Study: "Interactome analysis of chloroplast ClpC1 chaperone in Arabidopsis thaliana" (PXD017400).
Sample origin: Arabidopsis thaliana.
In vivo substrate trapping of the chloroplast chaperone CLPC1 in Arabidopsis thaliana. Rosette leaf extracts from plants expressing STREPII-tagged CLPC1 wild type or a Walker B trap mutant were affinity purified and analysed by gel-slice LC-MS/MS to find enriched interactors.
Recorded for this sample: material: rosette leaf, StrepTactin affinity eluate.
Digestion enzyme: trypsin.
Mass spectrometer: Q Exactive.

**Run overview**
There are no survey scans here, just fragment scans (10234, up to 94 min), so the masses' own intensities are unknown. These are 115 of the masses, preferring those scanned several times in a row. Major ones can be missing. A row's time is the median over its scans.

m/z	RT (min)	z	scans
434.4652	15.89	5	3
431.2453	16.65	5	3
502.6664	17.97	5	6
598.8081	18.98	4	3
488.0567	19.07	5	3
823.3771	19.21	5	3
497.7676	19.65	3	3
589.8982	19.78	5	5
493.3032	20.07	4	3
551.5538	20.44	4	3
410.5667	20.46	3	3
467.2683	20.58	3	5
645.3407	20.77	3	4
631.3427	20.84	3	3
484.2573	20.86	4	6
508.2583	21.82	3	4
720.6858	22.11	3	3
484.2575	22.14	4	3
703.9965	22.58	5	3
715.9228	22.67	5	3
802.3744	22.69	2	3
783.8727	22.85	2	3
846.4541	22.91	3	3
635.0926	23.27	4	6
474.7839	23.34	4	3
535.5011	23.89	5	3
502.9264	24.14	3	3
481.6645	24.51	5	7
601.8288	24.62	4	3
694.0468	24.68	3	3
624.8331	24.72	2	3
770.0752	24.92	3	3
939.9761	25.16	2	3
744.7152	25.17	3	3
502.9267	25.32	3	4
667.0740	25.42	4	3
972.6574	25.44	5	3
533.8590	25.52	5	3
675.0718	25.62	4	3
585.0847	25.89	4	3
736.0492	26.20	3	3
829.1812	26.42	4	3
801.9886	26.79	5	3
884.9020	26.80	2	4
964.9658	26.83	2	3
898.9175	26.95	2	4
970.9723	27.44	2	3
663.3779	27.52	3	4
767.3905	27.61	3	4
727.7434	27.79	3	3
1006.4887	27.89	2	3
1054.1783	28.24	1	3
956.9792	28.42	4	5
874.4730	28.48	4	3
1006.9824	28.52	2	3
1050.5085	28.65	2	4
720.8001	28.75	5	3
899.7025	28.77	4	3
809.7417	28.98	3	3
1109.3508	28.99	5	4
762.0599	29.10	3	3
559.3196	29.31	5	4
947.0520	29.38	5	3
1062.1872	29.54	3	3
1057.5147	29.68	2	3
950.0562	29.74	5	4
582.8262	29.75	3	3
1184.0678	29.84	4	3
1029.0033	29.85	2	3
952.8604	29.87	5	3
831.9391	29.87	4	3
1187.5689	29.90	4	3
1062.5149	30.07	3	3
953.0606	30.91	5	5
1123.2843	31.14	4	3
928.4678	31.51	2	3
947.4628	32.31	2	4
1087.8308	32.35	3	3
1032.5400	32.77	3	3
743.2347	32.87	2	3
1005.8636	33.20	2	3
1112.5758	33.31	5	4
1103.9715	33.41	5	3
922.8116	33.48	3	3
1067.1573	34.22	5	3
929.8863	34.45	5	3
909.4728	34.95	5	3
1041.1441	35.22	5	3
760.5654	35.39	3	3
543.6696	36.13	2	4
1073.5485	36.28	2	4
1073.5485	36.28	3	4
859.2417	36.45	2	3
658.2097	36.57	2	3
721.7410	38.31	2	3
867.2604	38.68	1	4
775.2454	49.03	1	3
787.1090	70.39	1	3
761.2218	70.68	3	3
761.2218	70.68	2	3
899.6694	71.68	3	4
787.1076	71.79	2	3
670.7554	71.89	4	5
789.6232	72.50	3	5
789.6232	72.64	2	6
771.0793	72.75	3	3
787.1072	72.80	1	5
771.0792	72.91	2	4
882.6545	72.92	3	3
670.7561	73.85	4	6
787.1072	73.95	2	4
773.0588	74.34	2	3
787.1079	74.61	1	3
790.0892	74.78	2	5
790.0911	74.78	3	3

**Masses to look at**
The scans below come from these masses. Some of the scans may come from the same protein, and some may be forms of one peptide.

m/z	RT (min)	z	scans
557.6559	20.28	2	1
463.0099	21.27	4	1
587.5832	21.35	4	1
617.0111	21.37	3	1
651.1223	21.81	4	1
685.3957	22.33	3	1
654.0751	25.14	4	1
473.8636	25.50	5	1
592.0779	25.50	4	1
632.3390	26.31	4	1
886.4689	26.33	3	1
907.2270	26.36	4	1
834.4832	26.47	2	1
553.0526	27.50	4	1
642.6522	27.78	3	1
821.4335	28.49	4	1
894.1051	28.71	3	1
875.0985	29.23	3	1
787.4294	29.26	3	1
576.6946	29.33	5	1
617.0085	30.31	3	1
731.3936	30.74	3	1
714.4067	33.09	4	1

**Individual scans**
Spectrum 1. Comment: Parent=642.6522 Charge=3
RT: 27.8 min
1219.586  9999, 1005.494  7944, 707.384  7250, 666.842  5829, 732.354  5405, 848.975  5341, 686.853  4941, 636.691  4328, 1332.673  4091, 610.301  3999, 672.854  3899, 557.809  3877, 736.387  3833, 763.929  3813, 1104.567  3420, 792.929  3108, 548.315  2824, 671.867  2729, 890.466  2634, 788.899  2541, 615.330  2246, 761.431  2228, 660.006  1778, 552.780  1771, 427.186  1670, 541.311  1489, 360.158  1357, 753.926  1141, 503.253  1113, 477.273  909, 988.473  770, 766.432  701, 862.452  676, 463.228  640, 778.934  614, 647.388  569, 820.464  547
Candidate sequences: {"AMFLMIDVDENVAKSSR": "high, 99%"}
From: Large ribosomal subunit protein uL4c (RPL4, O50061)
Assigned peaks: y4 at 477.273, y5 at 548.315, y6 at 647.388, y7 at 761.431, y8 at 890.466, y9 at 1005.494, y9^2+ at 503.253, y10 at 1104.567, y10^2+ at 552.780, y11 at 1219.586, y11^2+ at 610.301, y12 at 1332.673, y12^2+ at 666.842, y13^2+ at 732.354, y14^2+ at 788.899, y15^2+ at 862.452, y9-17 at 988.473, MID internal at 360.158

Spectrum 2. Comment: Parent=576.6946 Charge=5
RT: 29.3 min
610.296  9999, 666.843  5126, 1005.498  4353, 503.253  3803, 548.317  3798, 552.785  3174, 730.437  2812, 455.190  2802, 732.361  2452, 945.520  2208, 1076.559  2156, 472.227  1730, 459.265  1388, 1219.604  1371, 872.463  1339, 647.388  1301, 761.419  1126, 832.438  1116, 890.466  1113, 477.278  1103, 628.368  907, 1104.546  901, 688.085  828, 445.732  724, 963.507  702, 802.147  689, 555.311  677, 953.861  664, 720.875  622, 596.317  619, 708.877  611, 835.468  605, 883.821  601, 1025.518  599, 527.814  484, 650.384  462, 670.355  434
Against scan 1, the neutral mass is about 953.50 Da heavier. Recurring here: that scan's y9, y9^2+, y10, y10^2+, y11, y11^2+, y12^2+ and y13^2+.
Candidate sequences: {"WGLDPKEKAMFLMIDVDENVAKSSR": "fairly high, 90%"}
From: Large ribosomal subunit protein uL4c (RPL4, O50061)
Assigned peaks: y4 at 477.278, y5 at 548.317, y6 at 647.388, y7 at 761.419, y8 at 890.466, y8^2+ at 445.732, y9 at 1005.498, y9^2+ at 503.253, y10 at 1104.546, y10^2+ at 552.785, y11 at 1219.604, y11^2+ at 610.296, y12^2+ at 666.843, y13^2+ at 732.361, b4 at 472.227, b12^2+ at 708.877, y4-18 at 459.265, y8-18 at 872.463

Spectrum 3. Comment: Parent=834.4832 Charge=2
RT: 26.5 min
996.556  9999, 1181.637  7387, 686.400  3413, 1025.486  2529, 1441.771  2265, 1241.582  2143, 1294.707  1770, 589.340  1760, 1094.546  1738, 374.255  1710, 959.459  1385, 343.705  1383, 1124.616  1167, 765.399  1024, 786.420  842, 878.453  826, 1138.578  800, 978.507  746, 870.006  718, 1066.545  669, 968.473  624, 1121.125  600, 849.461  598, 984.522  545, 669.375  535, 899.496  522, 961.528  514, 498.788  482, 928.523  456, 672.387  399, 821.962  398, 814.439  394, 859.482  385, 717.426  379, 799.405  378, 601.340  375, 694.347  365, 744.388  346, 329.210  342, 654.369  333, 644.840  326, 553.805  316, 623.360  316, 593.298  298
Candidate sequences: {"IIFIGQPINAQVAQR": "high, 99%"}
From: ATP-dependent Clp protease proteolytic subunit 6, chloroplastic (CLPP6, Q9SAA2)
Assigned peaks: y5 at 601.340, y6 at 672.387, y7 at 786.420, y8 at 899.496, y9 at 996.556, y9^2+ at 498.788, y10 at 1124.616, y11 at 1181.637, y12 at 1294.707, y13 at 1441.771

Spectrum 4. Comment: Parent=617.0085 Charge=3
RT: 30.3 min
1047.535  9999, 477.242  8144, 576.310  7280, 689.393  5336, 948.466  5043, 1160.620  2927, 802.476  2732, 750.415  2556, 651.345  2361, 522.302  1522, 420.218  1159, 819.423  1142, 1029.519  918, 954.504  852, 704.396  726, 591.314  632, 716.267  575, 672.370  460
Candidate sequences: {"LSFKDIDEVILVGGSTR": "high, 99%"}
From: Heat shock 70 kDa protein 6, chloroplastic (HSP70-6, Q9STW6) (or a close relative)
Assigned peaks: y4 at 420.218, y5 at 477.242, y6 at 576.310, y7 at 689.393, y8 at 802.476, b5 at 591.314, b6 at 704.396, b7 at 819.423, b8 at 948.466, b9 at 1047.535, b10 at 1160.620, y7-17 at 672.370, b9-18 at 1029.519

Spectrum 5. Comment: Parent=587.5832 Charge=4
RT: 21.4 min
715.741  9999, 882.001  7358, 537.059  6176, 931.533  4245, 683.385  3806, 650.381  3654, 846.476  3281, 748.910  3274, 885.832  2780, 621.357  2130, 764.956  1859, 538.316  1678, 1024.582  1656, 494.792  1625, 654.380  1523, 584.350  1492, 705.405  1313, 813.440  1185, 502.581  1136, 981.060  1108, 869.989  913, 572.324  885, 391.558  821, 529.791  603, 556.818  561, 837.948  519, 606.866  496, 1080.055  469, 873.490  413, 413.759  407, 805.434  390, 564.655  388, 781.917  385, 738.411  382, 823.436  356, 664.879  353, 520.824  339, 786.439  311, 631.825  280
Candidate sequences: {"TTPSVVAYTKSGDRLVGQIAKR": "fairly high, 90%"}
From: Heat shock 70 kDa protein 6, chloroplastic (HSP70-6, Q9STW6)
Assigned peaks: y11^2+ at 606.866, y12^2+ at 650.381, y14^2+ at 764.956, y15^2+ at 846.476, y15^3+ at 564.655, y16^2+ at 882.001, y17^2+ at 931.533, y17^3+ at 621.357, y18^2+ at 981.060, y18^3+ at 654.380, y19^2+ at 1024.582, y19^3+ at 683.385, y20^3+ at 715.741, y20^4+ at 537.059, y16-17^2+ at 873.490

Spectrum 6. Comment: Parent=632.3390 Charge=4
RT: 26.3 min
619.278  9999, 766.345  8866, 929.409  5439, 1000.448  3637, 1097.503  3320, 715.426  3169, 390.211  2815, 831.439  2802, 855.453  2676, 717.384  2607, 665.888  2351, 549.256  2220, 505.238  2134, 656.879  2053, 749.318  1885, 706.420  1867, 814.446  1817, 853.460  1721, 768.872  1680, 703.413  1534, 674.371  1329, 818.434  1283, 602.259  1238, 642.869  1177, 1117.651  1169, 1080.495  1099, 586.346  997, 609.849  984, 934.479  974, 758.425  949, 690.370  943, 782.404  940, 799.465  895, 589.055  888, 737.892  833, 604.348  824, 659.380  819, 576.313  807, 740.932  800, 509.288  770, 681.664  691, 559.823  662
Candidate sequences: {"FLNDKVTKAVITVPAYFNDSQR": "high, 99%"}
From: Heat shock 70 kDa protein 6, chloroplastic (HSP70-6, Q9STW6) (or a close relative)
Assigned peaks: y3 at 390.211, y4 at 505.238, y5 at 619.278, y6 at 766.345, y7 at 929.409, y8 at 1000.448, y9 at 1097.503, y9^2+ at 549.256, b6 at 717.384, b7 at 818.434, b9^2+ at 509.288, b12^2+ at 665.888, b13^2+ at 715.426, b15^2+ at 799.465, y5-17 at 602.259, y6-17 at 749.318, y9-17 at 1080.495, y14-17^2+ at 782.404, b12-18^2+ at 656.879, b13-18^2+ at 706.420

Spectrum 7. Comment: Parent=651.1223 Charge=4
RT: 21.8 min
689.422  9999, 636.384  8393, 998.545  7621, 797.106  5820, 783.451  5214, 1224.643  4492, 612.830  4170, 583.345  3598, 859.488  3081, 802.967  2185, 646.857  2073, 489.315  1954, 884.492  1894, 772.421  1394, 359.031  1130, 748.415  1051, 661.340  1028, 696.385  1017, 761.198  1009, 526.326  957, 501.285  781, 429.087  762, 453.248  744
Candidate sequences: {"LVGQIAKRQAVVNPENTFFSVKR": "fairly high, 90%"}
From: Heat shock 70 kDa protein 6, chloroplastic (HSP70-6, Q9STW6) (or a close relative)
Assigned peaks: y4 at 489.315, y5 at 636.384, y6 at 783.451, y7 at 884.492, y8 at 998.545, y10 at 1224.643, y10^2+ at 612.830, y21^3+ at 797.106, b13^2+ at 689.422, b16^2+ at 859.488, y11-17^2+ at 661.340, precursor-17^4+ at 646.857

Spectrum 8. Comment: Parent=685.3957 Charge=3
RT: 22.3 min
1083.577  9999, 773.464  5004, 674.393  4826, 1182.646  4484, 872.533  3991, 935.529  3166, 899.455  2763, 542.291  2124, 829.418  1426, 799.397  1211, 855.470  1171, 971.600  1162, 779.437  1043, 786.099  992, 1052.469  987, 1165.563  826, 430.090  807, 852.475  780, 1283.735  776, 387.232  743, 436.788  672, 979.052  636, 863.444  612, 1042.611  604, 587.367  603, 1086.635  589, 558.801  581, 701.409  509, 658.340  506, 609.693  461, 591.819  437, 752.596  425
Candidate sequences: {"AIVERASQLDVVVSNKLGR": "fairly high, 90%"}
From: Large ribosomal subunit protein eL32y (RPL32B, Q9FHG2)
Assigned peaks: y5 at 587.367, y6 at 674.393, y7 at 773.464, y7^2+ at 387.232, y8 at 872.533, y9 at 971.600, y10 at 1086.635, y17^2+ at 935.529, b8 at 855.470, b10 at 1083.577, b10^2+ at 542.291, b11 at 1182.646, b11^2+ at 591.819

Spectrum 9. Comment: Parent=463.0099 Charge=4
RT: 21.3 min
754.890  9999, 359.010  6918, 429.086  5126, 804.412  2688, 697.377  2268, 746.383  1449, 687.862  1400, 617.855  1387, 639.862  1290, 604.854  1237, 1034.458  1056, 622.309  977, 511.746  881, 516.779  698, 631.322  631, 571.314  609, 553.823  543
Candidate sequences: {"KLVDDASRFLNDKVTK": "fairly high, 90%"}
From: Heat shock 70 kDa protein 6, chloroplastic (HSP70-6, Q9STW6) (or a close relative)
Assigned peaks: y11^2+ at 639.862, y12^2+ at 697.377, y13^2+ at 754.890, b5 at 571.314, b9^2+ at 516.779, b12^2+ at 687.862, y13-17^2+ at 746.383

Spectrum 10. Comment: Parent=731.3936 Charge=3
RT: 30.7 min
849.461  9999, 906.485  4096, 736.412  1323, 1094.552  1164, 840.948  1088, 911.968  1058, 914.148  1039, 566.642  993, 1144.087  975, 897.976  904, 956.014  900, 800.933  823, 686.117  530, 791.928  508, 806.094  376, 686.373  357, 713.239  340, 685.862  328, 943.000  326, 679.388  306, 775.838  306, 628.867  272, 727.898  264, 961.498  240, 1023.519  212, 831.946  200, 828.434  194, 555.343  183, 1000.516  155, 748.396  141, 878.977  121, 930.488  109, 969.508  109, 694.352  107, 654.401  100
Candidate sequences: {"(pyro)-QAVVNPENTFFSVKRFIGR": "fairly high, 90%"}
From: Heat shock 70 kDa protein 6, chloroplastic (HSP70-6, Q9STW6) (or a close relative)
Assigned peaks: y10^2+ at 628.867, y11^2+ at 679.388, y12^2+ at 736.412, y13^2+ at 800.933, y14^2+ at 849.461, y15^2+ at 906.485, y16^2+ at 956.014, y12-17^2+ at 727.898, y13-18^2+ at 791.928, y14-17^2+ at 840.948, y15-17^2+ at 897.976, b18-18^2+ at 1000.516

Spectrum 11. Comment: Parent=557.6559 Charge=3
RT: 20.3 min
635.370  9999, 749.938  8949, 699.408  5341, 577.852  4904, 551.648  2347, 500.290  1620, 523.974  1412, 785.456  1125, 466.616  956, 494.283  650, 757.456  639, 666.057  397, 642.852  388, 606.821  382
Candidate sequences: {"TATKDAGRIAGLEVLR": "fairly high, 90%"}
From: Heat shock 70 kDa protein 6, chloroplastic (HSP70-6, Q9STW6) (or a close relative)
Assigned peaks: y7 at 757.456, y11^2+ at 577.852, y12^2+ at 635.370, y13^2+ at 699.408, y14^2+ at 749.938, y15^2+ at 785.456, y15^3+ at 523.974, b13^2+ at 642.852, precursor-18^3+ at 551.648

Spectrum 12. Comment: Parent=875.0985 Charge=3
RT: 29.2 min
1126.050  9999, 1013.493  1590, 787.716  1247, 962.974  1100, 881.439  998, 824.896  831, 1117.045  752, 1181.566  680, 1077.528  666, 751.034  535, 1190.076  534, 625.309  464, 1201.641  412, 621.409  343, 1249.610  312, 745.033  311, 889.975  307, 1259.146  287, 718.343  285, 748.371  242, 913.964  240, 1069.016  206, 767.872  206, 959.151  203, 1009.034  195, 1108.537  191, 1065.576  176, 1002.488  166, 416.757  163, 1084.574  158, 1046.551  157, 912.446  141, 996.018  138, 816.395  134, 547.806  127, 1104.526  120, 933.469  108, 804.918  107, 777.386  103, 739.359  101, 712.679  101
Candidate sequences: {"MIQPQTYLNVADNSGARELMCIR": "high, 99%"}
From: Large ribosomal subunit protein uL14c (rpl14, P56792)
Assigned peaks: y11 at 1249.610, y11^2+ at 625.309, y13^2+ at 718.343, y14^2+ at 767.872, y15^2+ at 824.896, y16^2+ at 881.439, y17^2+ at 962.974, y18^2+ at 1013.493, y19^2+ at 1077.528, y20^2+ at 1126.050, y20^3+ at 751.034, y21^2+ at 1190.076, b20^2+ at 1117.045, y19-17^2+ at 1069.016, y21-17^2+ at 1181.566

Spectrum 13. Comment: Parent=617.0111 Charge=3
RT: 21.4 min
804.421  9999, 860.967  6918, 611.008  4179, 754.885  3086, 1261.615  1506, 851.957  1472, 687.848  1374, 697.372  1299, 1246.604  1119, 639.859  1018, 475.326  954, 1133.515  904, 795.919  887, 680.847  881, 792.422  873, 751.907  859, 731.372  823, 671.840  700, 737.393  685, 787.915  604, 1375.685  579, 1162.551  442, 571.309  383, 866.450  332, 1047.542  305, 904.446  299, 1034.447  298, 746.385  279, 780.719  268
Same neutral mass as scan 9, in a different charge state and at about the same time. Recurring here: that scan's b5, b12^2+, y11^2+, y12^2+ and y13^2+.
Candidate sequences: {"KLVDDASRFLNDKVTK": "high, 99%"}
From: Heat shock 70 kDa protein 6, chloroplastic (HSP70-6, Q9STW6) (or a close relative)
Assigned peaks: y4 at 475.326, y11^2+ at 639.859, y12^2+ at 697.372, y13^2+ at 754.885, y14^2+ at 804.421, y15^2+ at 860.967, b5 at 571.309, b12^2+ at 687.848, b13^2+ at 751.907, b15^2+ at 851.957, y13-17^2+ at 746.385, y14-17^2+ at 795.919, b14-18^2+ at 792.422, precursor-18^3+ at 611.008

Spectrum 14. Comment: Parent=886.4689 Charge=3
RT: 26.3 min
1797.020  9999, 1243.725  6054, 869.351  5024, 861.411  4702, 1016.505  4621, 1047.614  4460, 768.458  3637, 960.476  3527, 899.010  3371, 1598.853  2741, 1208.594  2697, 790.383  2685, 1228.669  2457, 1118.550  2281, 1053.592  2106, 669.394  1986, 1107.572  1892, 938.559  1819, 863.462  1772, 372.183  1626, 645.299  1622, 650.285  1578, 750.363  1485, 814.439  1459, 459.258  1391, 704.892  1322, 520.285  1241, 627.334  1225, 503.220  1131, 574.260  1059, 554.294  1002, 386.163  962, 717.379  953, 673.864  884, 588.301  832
Candidate sequences: {"VVNEKVVGIDLGTTNSAVAAMEGGKPT": "fairly high, 90%"}
From: Heat shock 70 kDa protein 6, chloroplastic (HSP70-6, Q9STW6) (or a close relative)
Assigned peaks: y5 at 459.258, y6 at 588.301, y8 at 790.383, y9 at 861.411, y10 at 960.476, y12 at 1118.550, b6 at 669.394, b7 at 768.458, b9 at 938.559, b10 at 1053.592, b14-17^2+ at 704.892

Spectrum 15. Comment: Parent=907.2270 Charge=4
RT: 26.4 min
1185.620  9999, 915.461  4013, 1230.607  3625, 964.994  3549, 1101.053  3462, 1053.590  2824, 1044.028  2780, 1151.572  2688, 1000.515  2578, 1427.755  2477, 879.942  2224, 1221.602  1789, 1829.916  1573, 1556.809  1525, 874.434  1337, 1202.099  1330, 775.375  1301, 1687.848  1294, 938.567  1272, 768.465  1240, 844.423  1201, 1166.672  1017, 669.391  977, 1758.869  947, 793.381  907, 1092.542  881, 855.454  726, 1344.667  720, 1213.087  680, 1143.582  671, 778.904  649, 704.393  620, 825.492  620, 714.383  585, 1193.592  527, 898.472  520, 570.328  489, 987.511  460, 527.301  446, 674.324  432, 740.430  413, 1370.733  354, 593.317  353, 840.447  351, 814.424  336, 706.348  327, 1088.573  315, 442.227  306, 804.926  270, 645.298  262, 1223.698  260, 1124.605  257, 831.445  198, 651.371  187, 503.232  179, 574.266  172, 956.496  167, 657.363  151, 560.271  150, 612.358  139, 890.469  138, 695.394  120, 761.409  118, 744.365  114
Relative to scan 14, the neutral mass is about 968.49 Da heavier. Recurring here: that scan's b6, b7, b9 and b10. Moved by the same mass: that scan's y5 to 1427.755 (y14 here), y6 to 1556.809 (y15 here), y8 to 1758.869 (y17 here), y9 to 1829.916 (y18 here).
Candidate sequences: {"VVNEKVVGIDLGTTNSAVAAMEGGKPTIVTNAEGQR": "high, 99%"}
From: Heat shock 70 kDa protein 6, chloroplastic (HSP70-6, Q9STW6) (or a close relative)
Assigned peaks: y5 at 560.271, y6 at 674.324, y7 at 775.375, y8 at 874.434, y9 at 987.511, y10 at 1088.573, y11 at 1185.620, y11^2+ at 593.317, y12^2+ at 657.363, y13 at 1370.733, y14 at 1427.755, y14^2+ at 714.383, y15 at 1556.809, y15^2+ at 778.904, y16 at 1687.848, y16^2+ at 844.423, y17 at 1758.869, y17^2+ at 879.942, y18 at 1829.916, y18^2+ at 915.461, y19^2+ at 964.994, y20^2+ at 1000.515, y21^2+ at 1044.028, y22^2+ at 1101.053, y23^2+ at 1151.572, y24^2+ at 1202.099, y25^2+ at 1230.607, y27^2+ at 1344.667, b4 at 442.227, b5 at 570.328, b6 at 669.391, b7 at 768.465, b8 at 825.492, b9 at 938.567, b10 at 1053.590, b10^2+ at 527.301, b11 at 1166.672, b12 at 1223.698, b12^2+ at 612.358, b25^3+ at 814.424, y19-17^2+ at 956.496, y22-17^2+ at 1092.542, y24-17^2+ at 1193.592, y25-18^2+ at 1221.602, b14-18^2+ at 704.393, b15-18^2+ at 761.409, b16-18^2+ at 804.926, b17-18^2+ at 840.447, b18-17^2+ at 890.469

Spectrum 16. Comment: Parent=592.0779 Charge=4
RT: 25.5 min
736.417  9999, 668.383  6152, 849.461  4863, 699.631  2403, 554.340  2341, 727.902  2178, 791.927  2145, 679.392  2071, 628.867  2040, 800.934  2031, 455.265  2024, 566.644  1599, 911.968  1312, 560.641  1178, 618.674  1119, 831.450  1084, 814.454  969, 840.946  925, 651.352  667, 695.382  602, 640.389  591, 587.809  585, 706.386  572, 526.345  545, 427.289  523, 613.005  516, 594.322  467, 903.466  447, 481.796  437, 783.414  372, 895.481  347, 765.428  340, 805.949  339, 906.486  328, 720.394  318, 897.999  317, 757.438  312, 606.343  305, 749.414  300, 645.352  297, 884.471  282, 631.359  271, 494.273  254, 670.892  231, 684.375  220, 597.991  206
Compared with scan 10, the neutral mass is about 173.12 Da heavier. Recurring here: that scan's y10^2+, y11^2+, y12^2+, y13^2+, y14^2+ and y15^2+.
Candidate sequences: {"RQAVVNPENTFFSVKRFIGR": "fairly high, 90%"}
From: Heat shock 70 kDa protein 6, chloroplastic (HSP70-6, Q9STW6) (or a close relative)
Assigned peaks: y8^2+ at 481.796, y10^2+ at 628.867, y11^2+ at 679.392, y12^2+ at 736.417, y13^2+ at 800.934, y14^2+ at 849.461, y14^3+ at 566.644, y15^2+ at 906.486, b5 at 554.340, b6 at 668.383, b7 at 765.428, y12-17^2+ at 727.902, y13-18^2+ at 791.927, y14-17^2+ at 840.946, b6-17 at 651.352, a5 at 526.345, a6 at 640.389

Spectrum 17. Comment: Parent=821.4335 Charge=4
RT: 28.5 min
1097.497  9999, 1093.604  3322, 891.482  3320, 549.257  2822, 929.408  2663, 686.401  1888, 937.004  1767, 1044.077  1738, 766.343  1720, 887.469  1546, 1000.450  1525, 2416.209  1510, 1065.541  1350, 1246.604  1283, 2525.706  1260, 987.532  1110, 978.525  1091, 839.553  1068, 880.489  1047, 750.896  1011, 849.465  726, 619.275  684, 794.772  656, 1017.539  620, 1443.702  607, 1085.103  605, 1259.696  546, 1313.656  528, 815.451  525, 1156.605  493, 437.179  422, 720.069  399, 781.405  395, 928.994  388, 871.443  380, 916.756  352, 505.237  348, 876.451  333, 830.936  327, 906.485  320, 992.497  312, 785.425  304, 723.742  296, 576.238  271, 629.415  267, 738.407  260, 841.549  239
Compared with scan 6, this peptide measures about 756.38 Da heavier. The peaks in common include scan 6's y4, y5, y6, y7, y8, y9 and y9^2+. Moved by the same mass, divided by the ion's charge: that scan's b9^2+ to 887.469 (b16^2+ here), b12^2+ to 1044.077 (b19^2+ here), b13^2+ to 1093.604 (b20^2+ here).
Candidate sequences: {"LVDDASRFLNDKVTKAVITVPAYFNDSQR": "fairly high, 90%"}
From: Heat shock 70 kDa protein 6, chloroplastic (HSP70-6, Q9STW6) (or a close relative)
Assigned peaks: y4 at 505.237, y5 at 619.275, y6 at 766.343, y7 at 929.408, y8 at 1000.450, y9 at 1097.497, y9^2+ at 549.257, b9 at 1017.539, b11 at 1246.604, b16^2+ at 887.469, b17^2+ at 937.004, b19^2+ at 1044.077, b20^2+ at 1093.604, b22^3+ at 785.425, b20-17^2+ at 1085.103

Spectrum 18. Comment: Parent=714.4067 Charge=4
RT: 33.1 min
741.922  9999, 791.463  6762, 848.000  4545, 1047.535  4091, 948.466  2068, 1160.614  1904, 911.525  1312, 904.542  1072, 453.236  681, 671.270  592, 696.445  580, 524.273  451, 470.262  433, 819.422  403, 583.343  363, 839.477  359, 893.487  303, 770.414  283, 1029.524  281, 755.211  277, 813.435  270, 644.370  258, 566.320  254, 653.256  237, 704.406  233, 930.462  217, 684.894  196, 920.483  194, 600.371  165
Compared with scan 4, this peptide measures about 1005.59 Da heavier. Recurring here: that scan's b6, b7, b8, b9 and b10.
Candidate sequences: {"LSFKDIDEVILVGGSTRIPAVQELVR": "fairly high, 90%"}
From: Heat shock 70 kDa protein 6, chloroplastic (HSP70-6, Q9STW6)
Assigned peaks: y5 at 644.370, y8 at 911.525, y12^2+ at 684.894, y14^2+ at 741.922, y15^2+ at 791.463, y16^2+ at 848.000, y17^2+ at 904.542, b6 at 704.406, b7 at 819.422, b8 at 948.466, b9 at 1047.535, b9^2+ at 524.273, b10 at 1160.614, y16-17^2+ at 839.477, b8-18 at 930.462, b9-18 at 1029.524, VQEL internal at 470.262

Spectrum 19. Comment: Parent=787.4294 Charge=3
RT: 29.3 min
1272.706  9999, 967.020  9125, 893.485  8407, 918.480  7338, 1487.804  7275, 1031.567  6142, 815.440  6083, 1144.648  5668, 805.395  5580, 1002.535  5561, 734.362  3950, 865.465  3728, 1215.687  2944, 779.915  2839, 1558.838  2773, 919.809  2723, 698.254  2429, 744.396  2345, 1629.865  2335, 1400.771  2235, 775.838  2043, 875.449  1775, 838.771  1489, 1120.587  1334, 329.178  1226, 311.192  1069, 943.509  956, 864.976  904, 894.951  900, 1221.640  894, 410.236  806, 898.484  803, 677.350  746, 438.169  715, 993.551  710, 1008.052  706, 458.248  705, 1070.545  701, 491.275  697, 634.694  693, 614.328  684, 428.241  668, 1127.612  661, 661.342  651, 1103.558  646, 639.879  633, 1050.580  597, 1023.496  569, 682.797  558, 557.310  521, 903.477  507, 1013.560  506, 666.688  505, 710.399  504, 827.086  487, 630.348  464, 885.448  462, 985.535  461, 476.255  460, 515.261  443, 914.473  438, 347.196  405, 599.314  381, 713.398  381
Candidate sequences: {"VGTVAFGVAASQGALLLAGGEKGMR": "high, 99%"}
From: ATP-dependent Clp protease proteolytic subunit 6, chloroplastic (CLPP6, Q9SAA2)
Assigned peaks: y4 at 491.275, y7 at 734.362, y8 at 805.395, y9 at 918.480, y10 at 1031.567, y11 at 1144.648, y12 at 1215.687, y13 at 1272.706, y14 at 1400.771, y15 at 1487.804, y15^2+ at 744.396, y16 at 1558.838, y16^2+ at 779.915, y17 at 1629.865, y17^2+ at 815.440, y18^2+ at 864.976, y19^2+ at 893.485, y20^2+ at 967.020, y21^2+ at 1002.535, y10-18 at 1013.560, y11-17 at 1127.612, b5-18 at 410.236, b6-18 at 557.310, b7-18 at 614.328, b8-18 at 713.398

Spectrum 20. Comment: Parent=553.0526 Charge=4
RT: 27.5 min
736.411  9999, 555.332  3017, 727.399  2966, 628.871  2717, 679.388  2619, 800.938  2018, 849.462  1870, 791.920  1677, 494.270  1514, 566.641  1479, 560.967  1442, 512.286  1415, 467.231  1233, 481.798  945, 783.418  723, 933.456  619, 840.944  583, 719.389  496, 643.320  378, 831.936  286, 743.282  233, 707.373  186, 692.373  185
Compared with scan 10, the neutral mass is about 17.02 Da heavier. Recurring here: scan 10's y10^2+, y11^2+, y12^2+, y13^2+ and y14^2+.
Candidate sequences: {"QAVVNPENTFFSVKRFIGR": "fairly high, 90%"}
From: Heat shock 70 kDa protein 6, chloroplastic (HSP70-6, Q9STW6) (or a close relative)
Assigned peaks: y8^2+ at 481.798, y9^2+ at 555.332, y10^2+ at 628.871, y11^2+ at 679.388, y12^2+ at 736.411, y13^2+ at 800.938, y14^2+ at 849.462, y14^3+ at 566.641, b5 at 512.286, y12-18^2+ at 727.399, y13-18^2+ at 791.920, y14-17^2+ at 840.944, b5-18 at 494.270

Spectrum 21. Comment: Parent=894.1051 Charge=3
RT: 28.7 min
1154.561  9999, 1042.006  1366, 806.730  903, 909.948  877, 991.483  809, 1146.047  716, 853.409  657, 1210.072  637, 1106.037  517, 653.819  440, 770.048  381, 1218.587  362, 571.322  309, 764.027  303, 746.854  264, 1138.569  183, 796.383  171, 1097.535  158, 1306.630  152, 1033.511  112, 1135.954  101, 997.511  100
Compared with scan 12, this peptide measures about 57.02 Da heavier. Shifted by that mass, divided by the ion's charge: scan 12's y11 to 1306.630, y11^2+ to 653.819, y13^2+ to 746.854, y14^2+ to 796.383, y15^2+ to 853.409.
Candidate sequences: {"MIQPQTYLNVADNSGARELMC(cam)IR": "fairly high, 90%"}
From: Large ribosomal subunit protein uL14c (rpl14, P56792)
Assigned peaks: y11 at 1306.630, y11^2+ at 653.819, y13^2+ at 746.854, y14^2+ at 796.383, y15^2+ at 853.409, y16^2+ at 909.948, y17^2+ at 991.483, y18^2+ at 1042.006, y19^2+ at 1106.037, y20^2+ at 1154.561, y20^3+ at 770.048, y21^2+ at 1218.587, y19-17^2+ at 1097.535, y20-17^2+ at 1146.047, y21-17^2+ at 1210.072

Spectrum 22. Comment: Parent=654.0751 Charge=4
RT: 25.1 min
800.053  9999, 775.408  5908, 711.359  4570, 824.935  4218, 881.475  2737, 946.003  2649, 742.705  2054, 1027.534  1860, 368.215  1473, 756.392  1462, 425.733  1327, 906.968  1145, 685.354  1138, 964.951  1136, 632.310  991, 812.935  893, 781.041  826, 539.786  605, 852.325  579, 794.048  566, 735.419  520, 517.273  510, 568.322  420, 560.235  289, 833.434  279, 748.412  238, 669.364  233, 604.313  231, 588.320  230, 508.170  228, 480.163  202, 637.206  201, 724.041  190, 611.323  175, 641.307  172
Candidate sequences: {"SKGDGDYELVKDVEIDDYLRQR": "high, 99%"}
From: Malate dehydrogenase [NADP], chloroplastic (At5g58330, Q8H1E2)
Assigned peaks: y5 at 735.419, y5^2+ at 368.215, y6^2+ at 425.733, y8^2+ at 539.786, y9^2+ at 604.313, y11^2+ at 711.359, y12^2+ at 775.408, y12^3+ at 517.273, y13^2+ at 824.935, y14^2+ at 881.475, y15^2+ at 946.003, y16^2+ at 1027.534, y16^3+ at 685.354, y18^3+ at 742.705, y19^3+ at 781.041, y20^3+ at 800.053, b6 at 560.235, b8 at 852.325, y6-17 at 833.434

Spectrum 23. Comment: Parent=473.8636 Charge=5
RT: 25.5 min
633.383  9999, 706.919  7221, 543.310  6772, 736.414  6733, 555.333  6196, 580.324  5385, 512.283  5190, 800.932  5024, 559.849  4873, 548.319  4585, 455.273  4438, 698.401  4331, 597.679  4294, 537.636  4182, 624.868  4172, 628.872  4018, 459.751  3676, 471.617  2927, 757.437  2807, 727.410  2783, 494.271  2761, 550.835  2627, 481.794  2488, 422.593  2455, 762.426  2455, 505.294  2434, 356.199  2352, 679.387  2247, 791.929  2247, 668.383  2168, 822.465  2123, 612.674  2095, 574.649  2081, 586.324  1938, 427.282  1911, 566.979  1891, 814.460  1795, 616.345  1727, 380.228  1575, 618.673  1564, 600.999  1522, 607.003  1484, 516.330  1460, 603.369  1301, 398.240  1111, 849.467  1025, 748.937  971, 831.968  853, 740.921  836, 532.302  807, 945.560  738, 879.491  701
The same neutral mass and time as scan 16, whose b6, y8^2+, y10^2+, y11^2+, y12^2+, y13^2+ and y14^2+ recur. So this is probably the same peptide, although on its own this scan gives no match.
Candidate sequences: unassigned

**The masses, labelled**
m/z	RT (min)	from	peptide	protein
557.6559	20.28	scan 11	TATKDAGRIAGLEVLR	HSP70-6 (or a close relative)
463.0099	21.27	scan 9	KLVDDASRFLNDKVTK	HSP70-6 (or a close relative)
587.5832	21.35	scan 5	TTPSVVAYTKSGDRLVGQIAKR	HSP70-6
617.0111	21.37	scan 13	KLVDDASRFLNDKVTK	HSP70-6 (or a close relative)
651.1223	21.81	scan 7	LVGQIAKRQAVVNPENTFFSVKR	HSP70-6 (or a close relative)
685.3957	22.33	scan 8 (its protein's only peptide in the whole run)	AIVERASQLDVVVSNKLGR	RPL32B (rests on one peptide)
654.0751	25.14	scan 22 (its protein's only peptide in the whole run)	SKGDGDYELVKDVEIDDYLRQR	At5g58330 (rests on one peptide)
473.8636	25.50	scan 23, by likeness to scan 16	RQAVVNPENTFFSVKRFIGR	HSP70-6 (or a close relative)
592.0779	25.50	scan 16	RQAVVNPENTFFSVKRFIGR	HSP70-6 (or a close relative)
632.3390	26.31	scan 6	FLNDKVTKAVITVPAYFNDSQR	HSP70-6 (or a close relative)
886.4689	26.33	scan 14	VVNEKVVGIDLGTTNSAVAAMEGGKPT	HSP70-6 (or a close relative)
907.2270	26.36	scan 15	VVNEKVVGIDLGTTNSAVAAMEGGKPTIVTNAEGQR	HSP70-6 (or a close relative)
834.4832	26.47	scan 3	IIFIGQPINAQVAQR	CLPP6
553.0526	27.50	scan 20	QAVVNPENTFFSVKRFIGR	HSP70-6 (or a close relative)
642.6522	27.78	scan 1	AMFLMIDVDENVAKSSR	RPL4
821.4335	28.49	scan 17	LVDDASRFLNDKVTKAVITVPAYFNDSQR	HSP70-6 (or a close relative)
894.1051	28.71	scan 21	MIQPQTYLNVADNSGARELMC(cam)IR	rpl14
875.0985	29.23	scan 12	MIQPQTYLNVADNSGARELMCIR	rpl14
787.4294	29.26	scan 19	VGTVAFGVAASQGALLLAGGEKGMR	CLPP6
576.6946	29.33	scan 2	WGLDPKEKAMFLMIDVDENVAKSSR	RPL4
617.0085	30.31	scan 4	LSFKDIDEVILVGGSTR	HSP70-6 (or a close relative)
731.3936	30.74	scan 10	(pyro)-QAVVNPENTFFSVKRFIGR	HSP70-6 (or a close relative)
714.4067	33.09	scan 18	LSFKDIDEVILVGGSTRIPAVQELVR	HSP70-6

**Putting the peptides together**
- Scans 1 and 2: 2 peptides of Large ribosomal subunit protein uL4c (RPL4, O50061). These scans cover residues 199-223 of its 282 residues.
- Scans 3 and 19: 2 peptides of ATP-dependent Clp protease proteolytic subunit 6, chloroplastic (CLPP6, Q9SAA2). These scans cover residues 106-120 and 165-189 of its 271 residues.
- Scans 4, 5, 6, 7, 9, 10, 11, 13, 14, 15, 16, 17, 18 and 20: 12 peptides of Heat shock 70 kDa protein 6, chloroplastic (HSP70-6, Q9STW6). These scans cover residues 75-151, 198-243 and 400-425 of its 718 residues. 10 of the peptides could also come from a close relative.